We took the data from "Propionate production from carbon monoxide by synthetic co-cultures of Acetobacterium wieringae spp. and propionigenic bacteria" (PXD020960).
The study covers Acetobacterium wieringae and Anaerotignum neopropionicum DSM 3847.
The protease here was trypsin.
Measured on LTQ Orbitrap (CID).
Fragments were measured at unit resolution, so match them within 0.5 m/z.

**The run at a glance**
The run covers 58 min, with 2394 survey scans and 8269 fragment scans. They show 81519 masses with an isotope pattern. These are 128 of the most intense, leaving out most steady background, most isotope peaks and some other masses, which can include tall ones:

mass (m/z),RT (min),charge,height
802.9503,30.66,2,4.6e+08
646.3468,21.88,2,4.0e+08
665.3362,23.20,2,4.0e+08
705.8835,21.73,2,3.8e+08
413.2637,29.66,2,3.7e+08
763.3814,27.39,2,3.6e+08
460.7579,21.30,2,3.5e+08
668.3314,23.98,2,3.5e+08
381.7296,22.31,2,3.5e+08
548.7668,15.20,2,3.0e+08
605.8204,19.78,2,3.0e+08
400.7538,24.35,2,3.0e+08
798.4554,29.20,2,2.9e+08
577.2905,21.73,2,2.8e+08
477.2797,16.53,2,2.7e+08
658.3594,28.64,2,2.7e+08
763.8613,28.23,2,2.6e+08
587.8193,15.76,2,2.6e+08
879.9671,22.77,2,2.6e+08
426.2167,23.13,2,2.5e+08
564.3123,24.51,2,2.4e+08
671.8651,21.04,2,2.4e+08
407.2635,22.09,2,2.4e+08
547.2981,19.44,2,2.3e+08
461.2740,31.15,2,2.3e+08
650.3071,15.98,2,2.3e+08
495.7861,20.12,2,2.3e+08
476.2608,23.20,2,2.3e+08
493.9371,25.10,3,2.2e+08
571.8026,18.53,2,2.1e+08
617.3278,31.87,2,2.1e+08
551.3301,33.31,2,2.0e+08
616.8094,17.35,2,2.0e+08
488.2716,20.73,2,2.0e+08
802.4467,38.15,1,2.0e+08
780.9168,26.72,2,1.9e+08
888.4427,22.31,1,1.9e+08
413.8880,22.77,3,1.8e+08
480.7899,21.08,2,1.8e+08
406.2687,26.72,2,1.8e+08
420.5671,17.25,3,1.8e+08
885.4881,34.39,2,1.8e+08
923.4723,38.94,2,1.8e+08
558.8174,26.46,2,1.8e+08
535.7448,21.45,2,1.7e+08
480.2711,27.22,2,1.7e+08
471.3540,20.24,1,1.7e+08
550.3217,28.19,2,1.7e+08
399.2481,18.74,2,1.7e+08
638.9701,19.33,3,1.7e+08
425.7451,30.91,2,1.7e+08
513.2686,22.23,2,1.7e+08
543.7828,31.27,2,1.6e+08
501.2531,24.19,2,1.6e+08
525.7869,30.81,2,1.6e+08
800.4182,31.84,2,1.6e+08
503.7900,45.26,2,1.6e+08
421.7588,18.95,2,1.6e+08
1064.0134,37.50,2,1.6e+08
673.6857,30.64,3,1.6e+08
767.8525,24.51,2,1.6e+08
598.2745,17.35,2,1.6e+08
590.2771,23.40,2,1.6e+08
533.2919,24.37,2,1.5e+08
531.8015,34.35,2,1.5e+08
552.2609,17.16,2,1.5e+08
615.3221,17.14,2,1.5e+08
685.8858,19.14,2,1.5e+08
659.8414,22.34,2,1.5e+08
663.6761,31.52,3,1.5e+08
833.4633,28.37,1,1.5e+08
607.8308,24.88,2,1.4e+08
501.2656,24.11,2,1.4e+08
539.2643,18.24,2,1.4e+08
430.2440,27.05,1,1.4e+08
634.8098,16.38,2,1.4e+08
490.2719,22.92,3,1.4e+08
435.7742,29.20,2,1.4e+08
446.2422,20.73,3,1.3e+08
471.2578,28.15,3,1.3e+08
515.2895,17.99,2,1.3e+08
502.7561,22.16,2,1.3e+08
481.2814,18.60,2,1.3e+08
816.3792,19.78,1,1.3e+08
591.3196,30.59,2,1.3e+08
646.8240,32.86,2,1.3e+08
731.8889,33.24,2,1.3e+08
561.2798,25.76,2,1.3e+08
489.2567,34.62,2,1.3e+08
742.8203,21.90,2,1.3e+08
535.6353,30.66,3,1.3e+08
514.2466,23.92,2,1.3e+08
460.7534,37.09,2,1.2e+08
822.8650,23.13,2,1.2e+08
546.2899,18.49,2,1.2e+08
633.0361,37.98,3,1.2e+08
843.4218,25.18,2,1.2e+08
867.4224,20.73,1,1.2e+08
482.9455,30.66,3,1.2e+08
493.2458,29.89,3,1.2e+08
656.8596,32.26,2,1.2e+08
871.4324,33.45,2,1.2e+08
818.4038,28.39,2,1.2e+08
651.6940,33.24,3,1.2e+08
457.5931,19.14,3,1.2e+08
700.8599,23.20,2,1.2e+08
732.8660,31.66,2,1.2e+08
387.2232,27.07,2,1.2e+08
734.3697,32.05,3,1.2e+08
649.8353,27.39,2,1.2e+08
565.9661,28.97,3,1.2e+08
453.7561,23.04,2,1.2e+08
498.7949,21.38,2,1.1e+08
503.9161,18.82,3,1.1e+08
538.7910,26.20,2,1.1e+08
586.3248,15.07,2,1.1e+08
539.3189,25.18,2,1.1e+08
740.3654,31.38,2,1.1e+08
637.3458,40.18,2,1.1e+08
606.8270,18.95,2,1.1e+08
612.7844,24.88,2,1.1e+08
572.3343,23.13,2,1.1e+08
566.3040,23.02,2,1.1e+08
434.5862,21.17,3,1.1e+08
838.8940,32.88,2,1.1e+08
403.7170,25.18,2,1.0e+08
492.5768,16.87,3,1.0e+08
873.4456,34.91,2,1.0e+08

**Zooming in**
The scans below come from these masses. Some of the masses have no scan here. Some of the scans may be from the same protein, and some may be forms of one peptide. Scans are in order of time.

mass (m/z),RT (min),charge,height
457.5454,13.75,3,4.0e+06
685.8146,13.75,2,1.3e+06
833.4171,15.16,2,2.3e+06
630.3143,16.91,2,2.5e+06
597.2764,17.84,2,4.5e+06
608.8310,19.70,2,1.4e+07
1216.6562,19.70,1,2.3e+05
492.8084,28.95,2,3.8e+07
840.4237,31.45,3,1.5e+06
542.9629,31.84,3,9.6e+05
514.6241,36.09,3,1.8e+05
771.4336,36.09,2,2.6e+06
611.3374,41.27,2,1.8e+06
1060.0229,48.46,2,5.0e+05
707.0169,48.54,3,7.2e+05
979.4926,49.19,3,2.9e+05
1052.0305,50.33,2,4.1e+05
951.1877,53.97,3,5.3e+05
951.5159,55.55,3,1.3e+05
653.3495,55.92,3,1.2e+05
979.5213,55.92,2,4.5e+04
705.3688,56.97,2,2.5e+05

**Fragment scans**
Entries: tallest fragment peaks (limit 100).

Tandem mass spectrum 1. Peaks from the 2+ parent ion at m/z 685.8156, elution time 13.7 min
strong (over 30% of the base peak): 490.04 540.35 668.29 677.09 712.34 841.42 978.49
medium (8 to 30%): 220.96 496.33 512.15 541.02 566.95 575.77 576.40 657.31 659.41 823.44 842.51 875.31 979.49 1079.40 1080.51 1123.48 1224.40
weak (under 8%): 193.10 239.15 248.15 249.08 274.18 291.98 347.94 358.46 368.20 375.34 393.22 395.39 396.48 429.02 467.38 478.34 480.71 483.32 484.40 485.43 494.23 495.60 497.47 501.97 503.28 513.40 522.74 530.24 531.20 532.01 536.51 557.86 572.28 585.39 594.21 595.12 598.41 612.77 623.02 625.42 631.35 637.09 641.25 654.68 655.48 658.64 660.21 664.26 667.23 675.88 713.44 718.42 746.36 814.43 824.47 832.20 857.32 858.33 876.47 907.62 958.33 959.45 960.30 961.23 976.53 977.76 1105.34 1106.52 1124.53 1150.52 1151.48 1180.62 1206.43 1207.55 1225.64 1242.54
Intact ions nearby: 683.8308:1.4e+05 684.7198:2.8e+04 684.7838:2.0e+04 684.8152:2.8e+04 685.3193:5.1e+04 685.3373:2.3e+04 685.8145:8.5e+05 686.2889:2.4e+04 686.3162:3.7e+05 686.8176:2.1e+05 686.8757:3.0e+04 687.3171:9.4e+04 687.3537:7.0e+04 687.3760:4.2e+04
Peaks accounted for:
m/z 193.10: a2
m/z 220.96: b2
m/z 248.15: y2
m/z 274.18: b3-H2O
m/z 393.22: b4
m/z 490.04: y8^2+
m/z 496.33: y4
m/z 497.47: y4 isotope
m/z 512.15: b5-H2O
m/z 530.24: b5
m/z 540.35: y9^2+
m/z 566.95: y10-H2O^2+
m/z 575.77: y10^2+
m/z 625.42: y5
m/z 641.25: b6-H2O
m/z 657.31: y11^2+
m/z 659.41: b6
m/z 677.09: precursor-H2O^2+
m/z 712.34: y6
m/z 713.44: y6 isotope
m/z 746.36: b7
m/z 823.44: y7-H2O
m/z 824.47: y7-H2O isotope
m/z 841.42: y7
m/z 842.51: y7 isotope
m/z 857.32: b8-H2O
m/z 858.33: b8-H2O isotope
m/z 875.31: b8
m/z 876.47: b8 isotope
m/z 958.33: b9-H2O
m/z 959.45: b9-H2O isotope
m/z 976.53: b9
m/z 978.49: y8
m/z 979.49: y8 isotope
m/z 1079.40: y9
m/z 1080.51: y9 isotope
m/z 1123.48: b10
m/z 1124.53: b10 isotope
m/z 1150.52: y10
m/z 1151.48: y10 isotope
m/z 1206.43: b11-H2O
m/z 1207.55: b11-H2O isotope
m/z 1224.40: b11
Best hit: GYATHESETFTK
Certainty: confident

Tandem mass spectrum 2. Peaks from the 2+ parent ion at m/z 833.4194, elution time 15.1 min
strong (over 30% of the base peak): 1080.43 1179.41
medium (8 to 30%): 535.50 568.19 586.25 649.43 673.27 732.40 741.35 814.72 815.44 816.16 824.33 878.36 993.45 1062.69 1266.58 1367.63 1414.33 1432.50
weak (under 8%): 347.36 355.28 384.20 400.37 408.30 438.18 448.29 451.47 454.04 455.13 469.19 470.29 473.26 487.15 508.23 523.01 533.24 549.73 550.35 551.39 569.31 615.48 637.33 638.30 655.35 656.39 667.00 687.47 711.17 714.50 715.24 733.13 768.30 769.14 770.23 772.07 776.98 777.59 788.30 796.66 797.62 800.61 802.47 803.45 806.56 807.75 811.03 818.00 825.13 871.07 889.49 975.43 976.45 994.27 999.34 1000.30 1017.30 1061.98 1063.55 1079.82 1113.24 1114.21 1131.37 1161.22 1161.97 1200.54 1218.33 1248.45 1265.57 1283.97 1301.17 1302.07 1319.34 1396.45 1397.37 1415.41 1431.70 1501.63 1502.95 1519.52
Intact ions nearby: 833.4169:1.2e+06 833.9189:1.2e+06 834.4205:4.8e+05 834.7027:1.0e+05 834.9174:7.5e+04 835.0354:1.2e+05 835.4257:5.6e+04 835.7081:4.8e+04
Peaks accounted for:
m/z 448.29: y4
m/z 469.19: b5-H2O
m/z 470.29: b5-H2O isotope
m/z 487.15: b5
m/z 568.19: b6-H2O
m/z 586.25: b6
m/z 649.43: y6
m/z 655.35: b7-H2O
m/z 656.39: b7-H2O isotope
m/z 673.27: b7
m/z 732.40: y14-H2O^2+
m/z 741.35: y14^2+
m/z 770.23: b8-H2O
m/z 788.30: b8
m/z 824.33: precursor-H2O^2+
m/z 878.36: y8
m/z 889.49: b9
m/z 975.43: y9-H2O
m/z 993.45: y9
m/z 994.27: y9 isotope
m/z 999.34: b10-H2O
m/z 1017.30: b10
m/z 1080.43: y10
m/z 1131.37: b11
m/z 1179.41: y11
m/z 1200.54: b12-H2O
m/z 1248.45: y12-H2O
m/z 1266.58: y12
m/z 1367.63: y13
m/z 1432.50: b14
m/z 1519.52: b15
Best hit: AINTSVSDTQNSTISK
Certainty: confident

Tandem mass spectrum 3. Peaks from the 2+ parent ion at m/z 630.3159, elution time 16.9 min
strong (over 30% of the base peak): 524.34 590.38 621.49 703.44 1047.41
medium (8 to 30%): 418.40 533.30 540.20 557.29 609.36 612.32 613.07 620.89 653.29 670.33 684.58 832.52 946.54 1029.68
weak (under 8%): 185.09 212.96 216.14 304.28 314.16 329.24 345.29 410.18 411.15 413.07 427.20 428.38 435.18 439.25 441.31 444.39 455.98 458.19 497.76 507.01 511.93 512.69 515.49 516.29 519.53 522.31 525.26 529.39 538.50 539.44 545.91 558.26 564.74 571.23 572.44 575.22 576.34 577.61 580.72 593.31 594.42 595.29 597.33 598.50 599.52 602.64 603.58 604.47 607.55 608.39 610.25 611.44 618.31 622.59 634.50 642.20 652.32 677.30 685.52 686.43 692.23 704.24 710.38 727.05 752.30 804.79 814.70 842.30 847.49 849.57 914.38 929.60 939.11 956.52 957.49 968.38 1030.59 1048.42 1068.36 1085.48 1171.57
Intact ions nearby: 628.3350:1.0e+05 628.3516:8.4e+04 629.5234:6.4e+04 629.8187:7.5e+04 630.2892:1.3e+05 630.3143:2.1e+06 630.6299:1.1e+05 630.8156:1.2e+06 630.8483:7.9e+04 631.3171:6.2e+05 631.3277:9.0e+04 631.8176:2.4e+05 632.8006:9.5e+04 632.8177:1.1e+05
Peaks accounted for:
m/z 185.09: a2
m/z 304.28: y2
m/z 418.40: y3
m/z 524.34: y9^2+
m/z 533.30: y4
m/z 539.44: b5-H2O
m/z 540.20: b5-NH3
m/z 557.29: b5
m/z 558.26: b5 isotope
m/z 590.38: y5
m/z 621.49: precursor-H2O^2+
m/z 652.32: b6-H2O
m/z 653.29: b6-NH3
m/z 670.33: b6
m/z 703.44: y6
m/z 710.38: b7-NH3
m/z 832.52: y7
m/z 842.30: b8
m/z 946.54: y8
m/z 1047.41: y9
m/z 1048.42: y9 isotope
m/z 1085.48: b10
Best hit: VITNELGDNER
Certainty: confident

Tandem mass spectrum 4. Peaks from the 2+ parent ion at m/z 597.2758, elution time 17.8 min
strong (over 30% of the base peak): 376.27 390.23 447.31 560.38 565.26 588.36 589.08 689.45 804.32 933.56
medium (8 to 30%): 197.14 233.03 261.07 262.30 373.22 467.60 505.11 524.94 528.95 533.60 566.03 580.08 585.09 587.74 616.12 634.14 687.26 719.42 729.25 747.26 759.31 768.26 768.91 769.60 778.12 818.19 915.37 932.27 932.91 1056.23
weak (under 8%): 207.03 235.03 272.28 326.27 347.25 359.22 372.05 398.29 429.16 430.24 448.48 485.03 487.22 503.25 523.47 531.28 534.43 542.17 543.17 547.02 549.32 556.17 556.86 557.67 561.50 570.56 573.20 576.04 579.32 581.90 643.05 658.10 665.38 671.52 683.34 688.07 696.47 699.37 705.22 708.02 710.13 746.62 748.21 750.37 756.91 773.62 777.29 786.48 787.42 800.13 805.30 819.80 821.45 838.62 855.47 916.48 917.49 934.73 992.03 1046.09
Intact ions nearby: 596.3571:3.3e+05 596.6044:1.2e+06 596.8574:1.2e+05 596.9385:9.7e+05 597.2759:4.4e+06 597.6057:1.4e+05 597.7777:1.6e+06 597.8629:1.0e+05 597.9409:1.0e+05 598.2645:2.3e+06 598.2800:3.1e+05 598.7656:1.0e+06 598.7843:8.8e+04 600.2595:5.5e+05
Peaks accounted for:
m/z 233.03: a2
m/z 261.07: b2
m/z 359.22: y3-NH3
m/z 376.27: y3
m/z 390.23: b3
m/z 430.24: y4-NH3
m/z 447.31: y4
m/z 448.48: y4 isotope
m/z 487.22: b4-H2O
m/z 505.11: b4
m/z 560.38: y5
m/z 561.50: y5 isotope
m/z 588.36: precursor-H2O^2+
m/z 589.08: precursor-NH3^2+
m/z 616.12: b5-H2O
m/z 634.14: b5
m/z 689.45: y6
m/z 729.25: b6-H2O
m/z 747.26: b6
m/z 748.21: b6 isotope
m/z 804.32: y7
m/z 805.30: y7 isotope
m/z 818.19: b7
m/z 915.37: b8-NH3 or y8-H2O
m/z 932.27: b8
m/z 933.56: y8
m/z 934.73: y8 isotope
Best hit: M[Oxidation]LEDEIANSR
Certainty: confident

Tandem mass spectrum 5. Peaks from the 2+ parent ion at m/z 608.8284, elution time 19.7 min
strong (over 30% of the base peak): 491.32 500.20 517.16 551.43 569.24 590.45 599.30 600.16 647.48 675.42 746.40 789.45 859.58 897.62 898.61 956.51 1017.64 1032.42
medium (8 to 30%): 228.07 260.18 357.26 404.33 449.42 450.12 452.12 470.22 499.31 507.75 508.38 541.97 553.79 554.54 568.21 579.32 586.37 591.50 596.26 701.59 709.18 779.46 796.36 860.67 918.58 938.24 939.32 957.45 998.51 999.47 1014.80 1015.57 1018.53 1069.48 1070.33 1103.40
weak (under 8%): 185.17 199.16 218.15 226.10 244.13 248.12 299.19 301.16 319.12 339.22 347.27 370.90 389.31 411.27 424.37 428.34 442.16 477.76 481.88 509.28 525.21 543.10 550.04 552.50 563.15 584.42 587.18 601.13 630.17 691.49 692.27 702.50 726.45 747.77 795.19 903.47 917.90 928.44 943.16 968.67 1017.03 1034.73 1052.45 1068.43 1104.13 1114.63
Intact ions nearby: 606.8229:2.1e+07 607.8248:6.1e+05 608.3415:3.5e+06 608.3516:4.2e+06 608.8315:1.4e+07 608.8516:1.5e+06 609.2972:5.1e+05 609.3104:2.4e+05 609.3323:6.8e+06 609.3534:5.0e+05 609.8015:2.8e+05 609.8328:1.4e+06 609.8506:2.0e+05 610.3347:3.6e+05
Peaks accounted for:
m/z 185.17: b2
m/z 260.18: y2
m/z 299.19: b3
m/z 347.27: y3
m/z 404.33: y4
m/z 411.27: b4-NH3
m/z 428.34: b4
m/z 491.32: y5
m/z 517.16: y10^2+
m/z 525.21: b5-NH3
m/z 586.37: y6-H2O
m/z 587.18: y6-H2O isotope
m/z 596.26: b6-NH3
m/z 675.42: y7
m/z 726.45: b7
m/z 789.45: y8
m/z 796.36: b8-NH3
m/z 918.58: y9
m/z 939.32: b10-H2O
m/z 1015.57: y10-NH3
m/z 1032.42: y10
m/z 1052.45: b11-H2O
m/z 1103.40: y11
Best hit: IANENALSGSLK
Certainty: confident

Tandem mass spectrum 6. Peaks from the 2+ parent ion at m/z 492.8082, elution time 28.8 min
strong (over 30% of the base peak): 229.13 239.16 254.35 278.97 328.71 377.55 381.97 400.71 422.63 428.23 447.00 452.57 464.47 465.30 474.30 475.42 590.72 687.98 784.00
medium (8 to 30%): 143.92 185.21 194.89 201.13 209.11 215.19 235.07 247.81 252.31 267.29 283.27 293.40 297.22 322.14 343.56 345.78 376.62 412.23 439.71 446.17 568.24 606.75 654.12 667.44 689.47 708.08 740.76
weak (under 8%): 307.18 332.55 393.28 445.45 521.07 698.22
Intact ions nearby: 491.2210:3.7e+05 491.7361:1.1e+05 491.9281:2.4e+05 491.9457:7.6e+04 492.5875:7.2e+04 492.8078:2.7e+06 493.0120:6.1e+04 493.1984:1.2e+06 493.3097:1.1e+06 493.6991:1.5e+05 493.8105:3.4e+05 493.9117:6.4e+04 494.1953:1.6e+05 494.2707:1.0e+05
Peaks accounted for:
m/z 201.13: b2
m/z 393.28: b4-H2O
Best hit: VTLPVVQTK
Certainty: doubtful

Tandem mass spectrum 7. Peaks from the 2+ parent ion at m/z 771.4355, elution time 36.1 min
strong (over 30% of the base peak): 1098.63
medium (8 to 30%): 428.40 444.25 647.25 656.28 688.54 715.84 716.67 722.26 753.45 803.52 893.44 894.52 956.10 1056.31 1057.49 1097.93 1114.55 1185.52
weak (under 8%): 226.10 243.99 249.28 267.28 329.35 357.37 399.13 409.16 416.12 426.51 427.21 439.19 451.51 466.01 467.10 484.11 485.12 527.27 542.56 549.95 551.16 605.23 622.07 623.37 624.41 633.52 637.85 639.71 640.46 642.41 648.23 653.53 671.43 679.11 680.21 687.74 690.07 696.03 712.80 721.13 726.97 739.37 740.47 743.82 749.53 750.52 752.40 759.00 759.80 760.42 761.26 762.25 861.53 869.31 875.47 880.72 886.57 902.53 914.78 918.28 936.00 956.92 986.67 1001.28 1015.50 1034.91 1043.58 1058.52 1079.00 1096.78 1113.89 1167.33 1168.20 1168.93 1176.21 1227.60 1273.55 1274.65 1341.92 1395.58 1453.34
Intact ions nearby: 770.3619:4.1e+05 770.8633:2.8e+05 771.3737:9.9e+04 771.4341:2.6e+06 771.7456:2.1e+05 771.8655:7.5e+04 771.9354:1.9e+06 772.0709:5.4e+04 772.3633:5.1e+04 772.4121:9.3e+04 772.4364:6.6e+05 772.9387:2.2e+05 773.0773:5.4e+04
Peaks accounted for:
m/z 357.37: y3
m/z 416.12: a4
m/z 427.21: b4-NH3
m/z 428.40: y4
m/z 444.25: b4
m/z 527.27: y5
m/z 623.37: b6-NH3
m/z 624.41: b6-NH3 isotope
m/z 640.46: b6
m/z 656.28: y6
m/z 722.26: b7-NH3 or y13^2+
m/z 739.37: b7
m/z 740.47: b7 isotope
m/z 803.52: y7
m/z 886.57: b8
m/z 902.53: y8
m/z 1015.50: b9
m/z 1098.63: y10
m/z 1114.55: b10
m/z 1185.52: b11
m/z 1227.60: y11
Best hit: VTNEPVVFEVAPIK
Certainty: confident

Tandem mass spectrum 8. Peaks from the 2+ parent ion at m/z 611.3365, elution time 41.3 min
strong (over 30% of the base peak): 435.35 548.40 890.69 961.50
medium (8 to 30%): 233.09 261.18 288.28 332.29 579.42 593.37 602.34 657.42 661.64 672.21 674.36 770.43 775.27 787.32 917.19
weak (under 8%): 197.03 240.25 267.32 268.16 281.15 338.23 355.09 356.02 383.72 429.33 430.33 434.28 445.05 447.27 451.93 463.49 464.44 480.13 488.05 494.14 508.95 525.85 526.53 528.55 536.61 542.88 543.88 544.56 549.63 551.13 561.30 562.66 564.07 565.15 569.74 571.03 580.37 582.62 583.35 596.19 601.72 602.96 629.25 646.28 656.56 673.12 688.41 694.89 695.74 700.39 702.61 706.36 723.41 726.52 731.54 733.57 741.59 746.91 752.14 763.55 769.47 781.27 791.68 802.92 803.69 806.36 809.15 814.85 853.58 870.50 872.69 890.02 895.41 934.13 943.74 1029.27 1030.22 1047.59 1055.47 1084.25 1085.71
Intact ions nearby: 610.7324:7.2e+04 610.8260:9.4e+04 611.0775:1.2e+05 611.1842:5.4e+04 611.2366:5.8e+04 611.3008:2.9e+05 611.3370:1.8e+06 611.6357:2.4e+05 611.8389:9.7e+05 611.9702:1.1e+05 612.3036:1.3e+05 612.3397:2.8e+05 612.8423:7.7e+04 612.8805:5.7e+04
Peaks accounted for:
m/z 233.09: a2
m/z 261.18: b2
m/z 288.28: y2
m/z 332.29: b3
m/z 435.35: y3
m/z 447.27: b4
m/z 548.40: y4
m/z 561.30: b5
m/z 602.34: precursor-H2O^2+
m/z 657.42: b6-NH3
m/z 661.64: y5
m/z 674.36: b6
m/z 769.47: b7-H2O
m/z 770.43: b7-NH3
m/z 787.32: b7
m/z 890.69: y7
m/z 961.50: y8
m/z 1047.59: b9
Best hit: M[Oxidation]LADNILFLR
Certainty: confident

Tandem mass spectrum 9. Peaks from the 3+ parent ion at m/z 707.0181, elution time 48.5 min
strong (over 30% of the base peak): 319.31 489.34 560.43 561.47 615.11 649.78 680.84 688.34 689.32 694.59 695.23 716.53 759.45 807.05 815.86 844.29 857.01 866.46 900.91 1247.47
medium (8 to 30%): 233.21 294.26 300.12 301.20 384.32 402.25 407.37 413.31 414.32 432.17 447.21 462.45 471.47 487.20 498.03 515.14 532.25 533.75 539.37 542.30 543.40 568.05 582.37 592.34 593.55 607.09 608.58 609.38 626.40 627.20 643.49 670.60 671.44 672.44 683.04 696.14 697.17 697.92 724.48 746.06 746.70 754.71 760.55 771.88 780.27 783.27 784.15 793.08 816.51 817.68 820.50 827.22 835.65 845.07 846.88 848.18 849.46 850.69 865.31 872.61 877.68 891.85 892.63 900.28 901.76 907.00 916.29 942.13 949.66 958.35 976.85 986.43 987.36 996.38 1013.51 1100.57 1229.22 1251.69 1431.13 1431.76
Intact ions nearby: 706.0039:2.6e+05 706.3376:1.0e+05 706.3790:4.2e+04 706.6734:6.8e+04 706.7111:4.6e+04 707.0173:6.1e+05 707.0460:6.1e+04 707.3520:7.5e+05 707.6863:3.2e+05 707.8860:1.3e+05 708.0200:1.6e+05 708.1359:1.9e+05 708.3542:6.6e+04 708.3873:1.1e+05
Peaks accounted for:
m/z 319.31: y3
m/z 414.32: y4-H2O or b8^2+
m/z 432.17: y4
m/z 489.34: y5
m/z 560.43: y6
m/z 561.47: y6 isotope
m/z 582.37: b6-NH3
m/z 680.84: b13^2+
m/z 688.34: y7
m/z 716.53: b14^2+
m/z 759.45: y8
m/z 760.55: y8 isotope
m/z 807.05: b16-H2O^2+
m/z 815.86: b16^2+
m/z 844.29: b17^2+
m/z 872.61: y9
m/z 900.91: b18^2+
m/z 949.66: b19-H2O^2+
m/z 996.38: y20^2+
m/z 1013.51: b10
m/z 1100.57: b11
m/z 1247.47: b12
m/z 1431.76: b14
Best hit: QSVGNLIDDASM[Oxidation]LAQAGIDGK
Certainty: confident

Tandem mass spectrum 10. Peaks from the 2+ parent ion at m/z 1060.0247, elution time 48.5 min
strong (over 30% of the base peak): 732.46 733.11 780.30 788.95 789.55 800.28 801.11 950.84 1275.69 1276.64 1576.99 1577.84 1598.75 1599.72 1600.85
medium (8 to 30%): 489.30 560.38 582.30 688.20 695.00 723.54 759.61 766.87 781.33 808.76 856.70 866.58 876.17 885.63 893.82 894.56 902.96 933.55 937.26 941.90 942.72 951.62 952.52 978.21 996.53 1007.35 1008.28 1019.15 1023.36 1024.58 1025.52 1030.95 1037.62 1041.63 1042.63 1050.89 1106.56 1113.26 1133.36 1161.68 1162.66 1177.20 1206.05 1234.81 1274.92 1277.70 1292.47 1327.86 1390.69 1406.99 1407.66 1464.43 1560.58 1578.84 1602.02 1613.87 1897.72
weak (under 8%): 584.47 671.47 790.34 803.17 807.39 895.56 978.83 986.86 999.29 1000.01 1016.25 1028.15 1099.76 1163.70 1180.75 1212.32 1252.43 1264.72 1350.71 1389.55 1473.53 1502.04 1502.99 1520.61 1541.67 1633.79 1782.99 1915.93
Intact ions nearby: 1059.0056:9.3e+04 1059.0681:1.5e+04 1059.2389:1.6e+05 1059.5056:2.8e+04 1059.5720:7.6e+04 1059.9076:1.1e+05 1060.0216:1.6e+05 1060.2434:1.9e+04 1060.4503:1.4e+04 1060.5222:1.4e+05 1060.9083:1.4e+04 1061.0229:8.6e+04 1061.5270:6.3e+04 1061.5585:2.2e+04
The same neutral mass as scan 9, in a different charge state and at about the same time. Shared peaks include that scan's y5, y6, y7 and y8.
Peaks accounted for:
m/z 489.30: y5
m/z 560.38: y6
m/z 582.30: b6-NH3
m/z 671.47: y7-NH3
m/z 688.20: y7
m/z 759.61: y8
m/z 902.96: y18^2+
m/z 1050.89: precursor-H2O^2+
m/z 1106.56: y11
m/z 1292.47: y13
m/z 1389.55: y14-H2O
m/z 1390.69: y14-NH3
m/z 1407.66: y14
m/z 1520.61: y15
m/z 1541.67: b15-H2O
m/z 1613.87: b16-NH3
m/z 1633.79: y16
m/z 1782.99: b18-H2O
m/z 1915.93: b19
Best hit: QSVGNLIDDASM[Oxidation]LAQAGIDGK
Certainty: confident

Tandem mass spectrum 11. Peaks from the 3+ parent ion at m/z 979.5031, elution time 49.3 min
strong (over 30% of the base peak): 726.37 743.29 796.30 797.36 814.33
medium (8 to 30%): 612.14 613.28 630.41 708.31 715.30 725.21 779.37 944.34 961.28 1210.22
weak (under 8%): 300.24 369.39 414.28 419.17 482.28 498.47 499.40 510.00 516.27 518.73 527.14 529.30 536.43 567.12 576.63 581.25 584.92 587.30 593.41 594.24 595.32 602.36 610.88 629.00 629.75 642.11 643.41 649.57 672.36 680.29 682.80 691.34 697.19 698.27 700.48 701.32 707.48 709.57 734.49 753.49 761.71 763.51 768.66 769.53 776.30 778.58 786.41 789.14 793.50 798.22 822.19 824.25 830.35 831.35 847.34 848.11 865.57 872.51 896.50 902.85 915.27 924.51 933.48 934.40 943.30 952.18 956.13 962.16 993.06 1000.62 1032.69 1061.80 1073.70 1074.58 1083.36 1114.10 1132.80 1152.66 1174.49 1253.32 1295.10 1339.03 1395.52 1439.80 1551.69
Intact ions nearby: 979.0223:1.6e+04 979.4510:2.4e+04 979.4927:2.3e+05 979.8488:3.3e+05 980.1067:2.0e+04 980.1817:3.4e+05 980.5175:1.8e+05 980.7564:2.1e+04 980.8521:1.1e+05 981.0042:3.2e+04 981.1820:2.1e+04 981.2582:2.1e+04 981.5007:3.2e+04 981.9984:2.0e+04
Peaks accounted for:
m/z 516.27: y4
m/z 872.51: y7
m/z 934.40: b9-H2O
m/z 944.34: y16^2+
m/z 993.06: y17^2+
m/z 1074.58: y18^2+
m/z 1132.80: y9
m/z 1210.22: y21^2+
Best hit: SLFAVAEAYPQLQANSNFLDLQQQLK
Certainty: fairly confident

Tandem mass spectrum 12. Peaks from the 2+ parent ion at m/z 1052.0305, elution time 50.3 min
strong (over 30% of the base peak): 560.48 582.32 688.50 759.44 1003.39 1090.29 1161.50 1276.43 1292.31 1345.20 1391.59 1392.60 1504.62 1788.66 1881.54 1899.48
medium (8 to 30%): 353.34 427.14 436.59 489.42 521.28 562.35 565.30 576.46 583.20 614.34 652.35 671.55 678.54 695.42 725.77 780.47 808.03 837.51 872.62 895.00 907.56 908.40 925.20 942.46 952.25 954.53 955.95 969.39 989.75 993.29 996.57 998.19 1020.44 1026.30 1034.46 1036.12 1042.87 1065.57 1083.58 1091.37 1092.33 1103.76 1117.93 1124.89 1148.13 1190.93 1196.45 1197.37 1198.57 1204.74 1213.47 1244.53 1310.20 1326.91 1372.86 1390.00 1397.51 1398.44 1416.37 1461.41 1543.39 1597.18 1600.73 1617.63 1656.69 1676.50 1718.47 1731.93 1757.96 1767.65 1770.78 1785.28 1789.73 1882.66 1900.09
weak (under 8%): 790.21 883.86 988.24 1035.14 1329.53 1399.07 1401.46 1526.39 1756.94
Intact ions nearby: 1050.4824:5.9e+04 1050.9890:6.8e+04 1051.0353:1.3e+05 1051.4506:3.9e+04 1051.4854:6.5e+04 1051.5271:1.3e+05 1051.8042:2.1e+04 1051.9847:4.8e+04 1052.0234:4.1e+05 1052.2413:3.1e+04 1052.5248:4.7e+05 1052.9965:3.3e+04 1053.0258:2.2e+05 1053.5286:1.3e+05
Compared with scan 9, the neutral mass is about 15.99 Da lighter. The peaks in common include scan 9's y6, y7, y8 and y9. Shifted by that mass, divided by the ion's charge: that scan's y20^2+ to 988.24.
Peaks accounted for:
m/z 560.48: y6
m/z 582.32: b6-NH3
m/z 583.20: b6-NH3 isotope
m/z 688.50: y7
m/z 759.44: y8
m/z 872.62: y9
m/z 895.00: y18^2+
m/z 925.20: b9-NH3
m/z 942.46: b9
m/z 988.24: y20^2+
m/z 1003.39: y10
m/z 1042.87: precursor-H2O^2+
m/z 1090.29: y11
m/z 1091.37: y11 isotope
m/z 1161.50: y12
m/z 1213.47: b12-H2O
m/z 1276.43: y13
m/z 1391.59: y14
m/z 1392.60: y14 isotope
m/z 1397.51: b14-H2O
m/z 1504.62: y15
m/z 1526.39: b15-NH3
m/z 1600.73: y16-NH3
m/z 1617.63: y16
m/z 1731.93: y17
m/z 1756.94: a18
m/z 1767.65: b18-NH3
m/z 1770.78: y18-H2O
m/z 1788.66: y18
m/z 1789.73: y18 isotope
Best hit: QSVGNLIDDASMLAQAGIDGK
Certainty: confident

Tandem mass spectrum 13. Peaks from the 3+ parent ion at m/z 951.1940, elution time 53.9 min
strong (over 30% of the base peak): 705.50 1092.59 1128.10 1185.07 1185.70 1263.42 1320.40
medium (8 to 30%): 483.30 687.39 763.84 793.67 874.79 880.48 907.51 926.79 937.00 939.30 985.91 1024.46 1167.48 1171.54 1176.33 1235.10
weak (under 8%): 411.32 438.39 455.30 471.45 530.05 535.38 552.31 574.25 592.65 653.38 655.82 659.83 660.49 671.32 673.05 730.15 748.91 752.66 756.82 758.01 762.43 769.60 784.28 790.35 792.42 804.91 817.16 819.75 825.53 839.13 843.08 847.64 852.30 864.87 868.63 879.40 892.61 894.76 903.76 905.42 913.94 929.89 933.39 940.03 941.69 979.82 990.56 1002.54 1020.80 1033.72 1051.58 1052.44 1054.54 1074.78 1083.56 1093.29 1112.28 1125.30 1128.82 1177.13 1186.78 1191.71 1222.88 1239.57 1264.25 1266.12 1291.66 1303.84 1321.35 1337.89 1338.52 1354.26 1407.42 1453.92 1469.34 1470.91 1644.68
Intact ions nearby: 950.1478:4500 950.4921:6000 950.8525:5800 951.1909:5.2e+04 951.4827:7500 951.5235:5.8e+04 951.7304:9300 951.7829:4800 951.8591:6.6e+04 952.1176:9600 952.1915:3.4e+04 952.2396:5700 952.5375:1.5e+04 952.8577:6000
Peaks accounted for:
m/z 483.30: b5
m/z 574.25: y5
m/z 687.39: y6
m/z 793.67: y15^2+
m/z 843.08: y16^2+
m/z 874.79: y26-H2O^3+ or y26-NH3^3+
m/z 880.48: y26^3+
m/z 892.61: y17^2+
m/z 985.91: y19^2+
m/z 990.56: y9
m/z 1051.58: b11-NH3
m/z 1092.59: y21^2+
m/z 1128.10: y22^2+
m/z 1167.48: b12
m/z 1176.33: y23-H2O^2+
m/z 1185.07: y23^2+
m/z 1235.10: y24^2+
m/z 1263.42: y25^2+
m/z 1320.40: y26^2+
Best hit: IVNGVNATLDAVVAPVKEASDTLQDLAK
Certainty: fairly confident

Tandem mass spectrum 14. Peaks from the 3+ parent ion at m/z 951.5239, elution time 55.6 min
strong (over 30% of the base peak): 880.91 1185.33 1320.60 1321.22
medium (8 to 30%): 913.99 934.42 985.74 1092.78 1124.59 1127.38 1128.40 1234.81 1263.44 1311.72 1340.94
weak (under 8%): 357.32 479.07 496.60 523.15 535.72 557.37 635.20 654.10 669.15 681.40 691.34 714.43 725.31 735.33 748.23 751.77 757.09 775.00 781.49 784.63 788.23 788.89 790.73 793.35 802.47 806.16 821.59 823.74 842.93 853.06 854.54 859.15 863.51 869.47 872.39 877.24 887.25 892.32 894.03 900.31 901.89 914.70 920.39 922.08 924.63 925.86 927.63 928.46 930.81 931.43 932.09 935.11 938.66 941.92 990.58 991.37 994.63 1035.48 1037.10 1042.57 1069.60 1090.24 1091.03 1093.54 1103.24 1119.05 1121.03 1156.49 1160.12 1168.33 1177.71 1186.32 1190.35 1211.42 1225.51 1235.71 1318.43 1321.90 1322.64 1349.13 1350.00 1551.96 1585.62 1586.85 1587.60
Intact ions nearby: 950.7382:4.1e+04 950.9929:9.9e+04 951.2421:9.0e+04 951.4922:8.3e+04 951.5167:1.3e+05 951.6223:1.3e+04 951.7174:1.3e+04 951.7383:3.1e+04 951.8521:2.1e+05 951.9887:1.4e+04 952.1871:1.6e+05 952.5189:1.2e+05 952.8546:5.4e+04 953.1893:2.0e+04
Compared with scan 13, this peptide measures about 0.99 Da heavier. Shared peaks include scan 13's y9, y19^2+, y21^2+, y23^2+, y24^2+, y25^2+, y26^2+ and y26^3+.
Peaks accounted for:
m/z 880.91: y26^3+
m/z 913.99: y27^3+
m/z 932.09: b19^2+
m/z 985.74: y19^2+
m/z 990.58: y9
m/z 1069.60: b11
m/z 1092.78: y21^2+
m/z 1185.33: y23^2+
m/z 1234.81: y24^2+
m/z 1263.44: y25^2+
m/z 1311.72: y26-H2O^2+
m/z 1320.60: y26^2+
Best hit: IVN[Deamidated]GVNATLDAVVAPVKEASDTLQDLAK
Certainty: tentative
Runners-up: IVNGVNATLDAVVAPVKEASDTLQDLAK picked at isotope +1 (doubtful); IVNGVN[Deamidated]ATLDAVVAPVKEASDTLQDLAK (doubtful)

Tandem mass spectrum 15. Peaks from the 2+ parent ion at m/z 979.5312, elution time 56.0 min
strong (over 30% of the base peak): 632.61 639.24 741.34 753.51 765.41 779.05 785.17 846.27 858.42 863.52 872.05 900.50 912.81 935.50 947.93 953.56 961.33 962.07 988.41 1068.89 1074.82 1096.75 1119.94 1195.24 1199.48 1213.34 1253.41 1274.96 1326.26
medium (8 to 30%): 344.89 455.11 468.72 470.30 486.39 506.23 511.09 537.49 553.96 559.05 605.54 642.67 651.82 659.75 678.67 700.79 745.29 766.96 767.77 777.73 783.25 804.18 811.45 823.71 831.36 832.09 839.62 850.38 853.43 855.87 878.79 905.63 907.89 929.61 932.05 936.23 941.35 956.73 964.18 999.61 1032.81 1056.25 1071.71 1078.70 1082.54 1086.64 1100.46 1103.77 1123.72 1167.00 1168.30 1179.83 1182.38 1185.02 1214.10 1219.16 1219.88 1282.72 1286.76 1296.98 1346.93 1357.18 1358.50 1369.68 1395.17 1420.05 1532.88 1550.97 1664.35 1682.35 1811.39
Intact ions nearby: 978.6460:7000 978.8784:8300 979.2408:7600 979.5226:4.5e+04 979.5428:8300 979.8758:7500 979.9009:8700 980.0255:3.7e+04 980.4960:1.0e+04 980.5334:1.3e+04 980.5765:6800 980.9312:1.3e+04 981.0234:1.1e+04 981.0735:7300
Peaks accounted for:
m/z 745.29: y6
m/z 765.41: y14^2+
m/z 858.42: y7
m/z 872.05: b9
m/z 1086.64: y9
m/z 1100.46: b11
m/z 1199.48: y10
m/z 1213.34: b12
m/z 1326.26: b13
Best hit: IADETAASLVEILNEIEK
Certainty: fairly confident

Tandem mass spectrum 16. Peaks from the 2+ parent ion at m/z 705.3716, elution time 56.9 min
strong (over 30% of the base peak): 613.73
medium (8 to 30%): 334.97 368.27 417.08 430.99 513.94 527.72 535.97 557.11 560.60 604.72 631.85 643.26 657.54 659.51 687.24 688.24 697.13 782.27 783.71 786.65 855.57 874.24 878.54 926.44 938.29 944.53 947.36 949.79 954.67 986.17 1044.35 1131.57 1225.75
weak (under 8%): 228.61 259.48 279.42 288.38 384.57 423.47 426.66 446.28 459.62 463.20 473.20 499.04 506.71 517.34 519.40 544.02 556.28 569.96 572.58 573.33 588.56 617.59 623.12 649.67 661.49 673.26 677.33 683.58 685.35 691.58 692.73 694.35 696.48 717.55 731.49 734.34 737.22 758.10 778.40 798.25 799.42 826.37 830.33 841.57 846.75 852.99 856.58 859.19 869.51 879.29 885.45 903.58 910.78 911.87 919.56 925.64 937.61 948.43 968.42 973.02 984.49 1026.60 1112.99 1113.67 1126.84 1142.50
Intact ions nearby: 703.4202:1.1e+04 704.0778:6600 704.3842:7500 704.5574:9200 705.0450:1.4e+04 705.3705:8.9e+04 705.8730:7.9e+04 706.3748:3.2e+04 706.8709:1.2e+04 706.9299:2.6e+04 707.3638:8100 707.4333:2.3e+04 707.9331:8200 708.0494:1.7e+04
Peaks accounted for:
m/z 463.20: b4
m/z 535.97: y5
m/z 874.24: b8
m/z 947.36: y9
m/z 948.43: y9 isotope
m/z 1044.35: b10
m/z 1131.57: b11
Best hit: VESFPSNLVASIF
Certainty: tentative

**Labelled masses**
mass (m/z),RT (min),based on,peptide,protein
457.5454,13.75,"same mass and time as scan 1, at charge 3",GYATHESETFTK,LemA family protein (A0A1F2PG20)
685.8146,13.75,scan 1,GYATHESETFTK,LemA family protein (A0A1F2PG20)
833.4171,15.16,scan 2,AINTSVSDTQNSTISK,DUF87 domain-containing protein (A0A5D0WQW3)
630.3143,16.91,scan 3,VITNELGDNER,DUF87 domain-containing protein (A0A5D0WQW3)
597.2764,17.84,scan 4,M[Oxidation]LEDEIANSR,LemA family protein (A0A1F2PG20)
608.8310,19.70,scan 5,IANENALSGSLK,LemA family protein (A0A1F2PG20)
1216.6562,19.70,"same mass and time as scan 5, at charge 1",IANENALSGSLK,LemA family protein (A0A1F2PG20)
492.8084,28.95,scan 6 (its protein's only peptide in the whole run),VTLPVVQTK (only a guess),"AAA family ATPase (A0A5D0WWQ8), if the peptide is right (rests on one peptide)"
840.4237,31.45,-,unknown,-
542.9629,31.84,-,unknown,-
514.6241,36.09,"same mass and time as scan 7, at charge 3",VTNEPVVFEVAPIK,HAMP domain-containing protein (A0A5D0WKW7)
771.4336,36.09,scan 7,VTNEPVVFEVAPIK,HAMP domain-containing protein (A0A5D0WKW7)
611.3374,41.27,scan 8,M[Oxidation]LADNILFLR,Motility associated factor glycosyltransferase family protein (A0A5D0WNJ8)
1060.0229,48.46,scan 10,QSVGNLIDDASM[Oxidation]LAQAGIDGK,HAMP domain-containing protein (A0A5D0WKW7)
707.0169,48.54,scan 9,QSVGNLIDDASM[Oxidation]LAQAGIDGK,HAMP domain-containing protein (A0A5D0WKW7)
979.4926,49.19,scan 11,SLFAVAEAYPQLQANSNFLDLQQQLK,LemA family protein (A0A1F2PG20)
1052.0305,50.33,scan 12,QSVGNLIDDASMLAQAGIDGK,HAMP domain-containing protein (A0A5D0WKW7)
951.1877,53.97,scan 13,IVNGVNATLDAVVAPVKEASDTLQDLAK,HAMP domain-containing protein (A0A5D0WKW7)
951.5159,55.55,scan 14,IVN[Deamidated]GVNATLDAVVAPVKEASDTLQDLAK (uncertain),"HAMP domain-containing protein (A0A5D0WKW7), if the peptide is right"
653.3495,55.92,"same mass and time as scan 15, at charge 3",IADETAASLVEILNEIEK,HAMP domain-containing protein (A0A5D0WKW7)
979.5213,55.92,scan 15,IADETAASLVEILNEIEK,HAMP domain-containing protein (A0A5D0WKW7)
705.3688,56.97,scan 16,VESFPSNLVASIF (uncertain),"LemA family protein (A0A1F2PG20), if the peptide is right"

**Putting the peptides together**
- Scans 1, 4, 5 and 11: 4 peptides of LemA family protein (ACWI_27790, A0A1F2PG20). These scans cover residues 59-70 and 88-135 of its 185 residues. Scan 16 may belong here too.
- Scans 2 and 3: 2 peptides of DUF87 domain-containing protein (FXB42_06125, A0A5D0WQW3). These scans cover residues 249-264 and 382-392 of its 1046 residues.
- Scans 7, 9, 10, 12, 13 and 15: 4 peptides of HAMP domain-containing protein (FXB42_10255, A0A5D0WKW7). These scans cover residues 154-167, 623-643, 660-687 and 932-949 of its 1056 residues. Scan 14 may belong here too.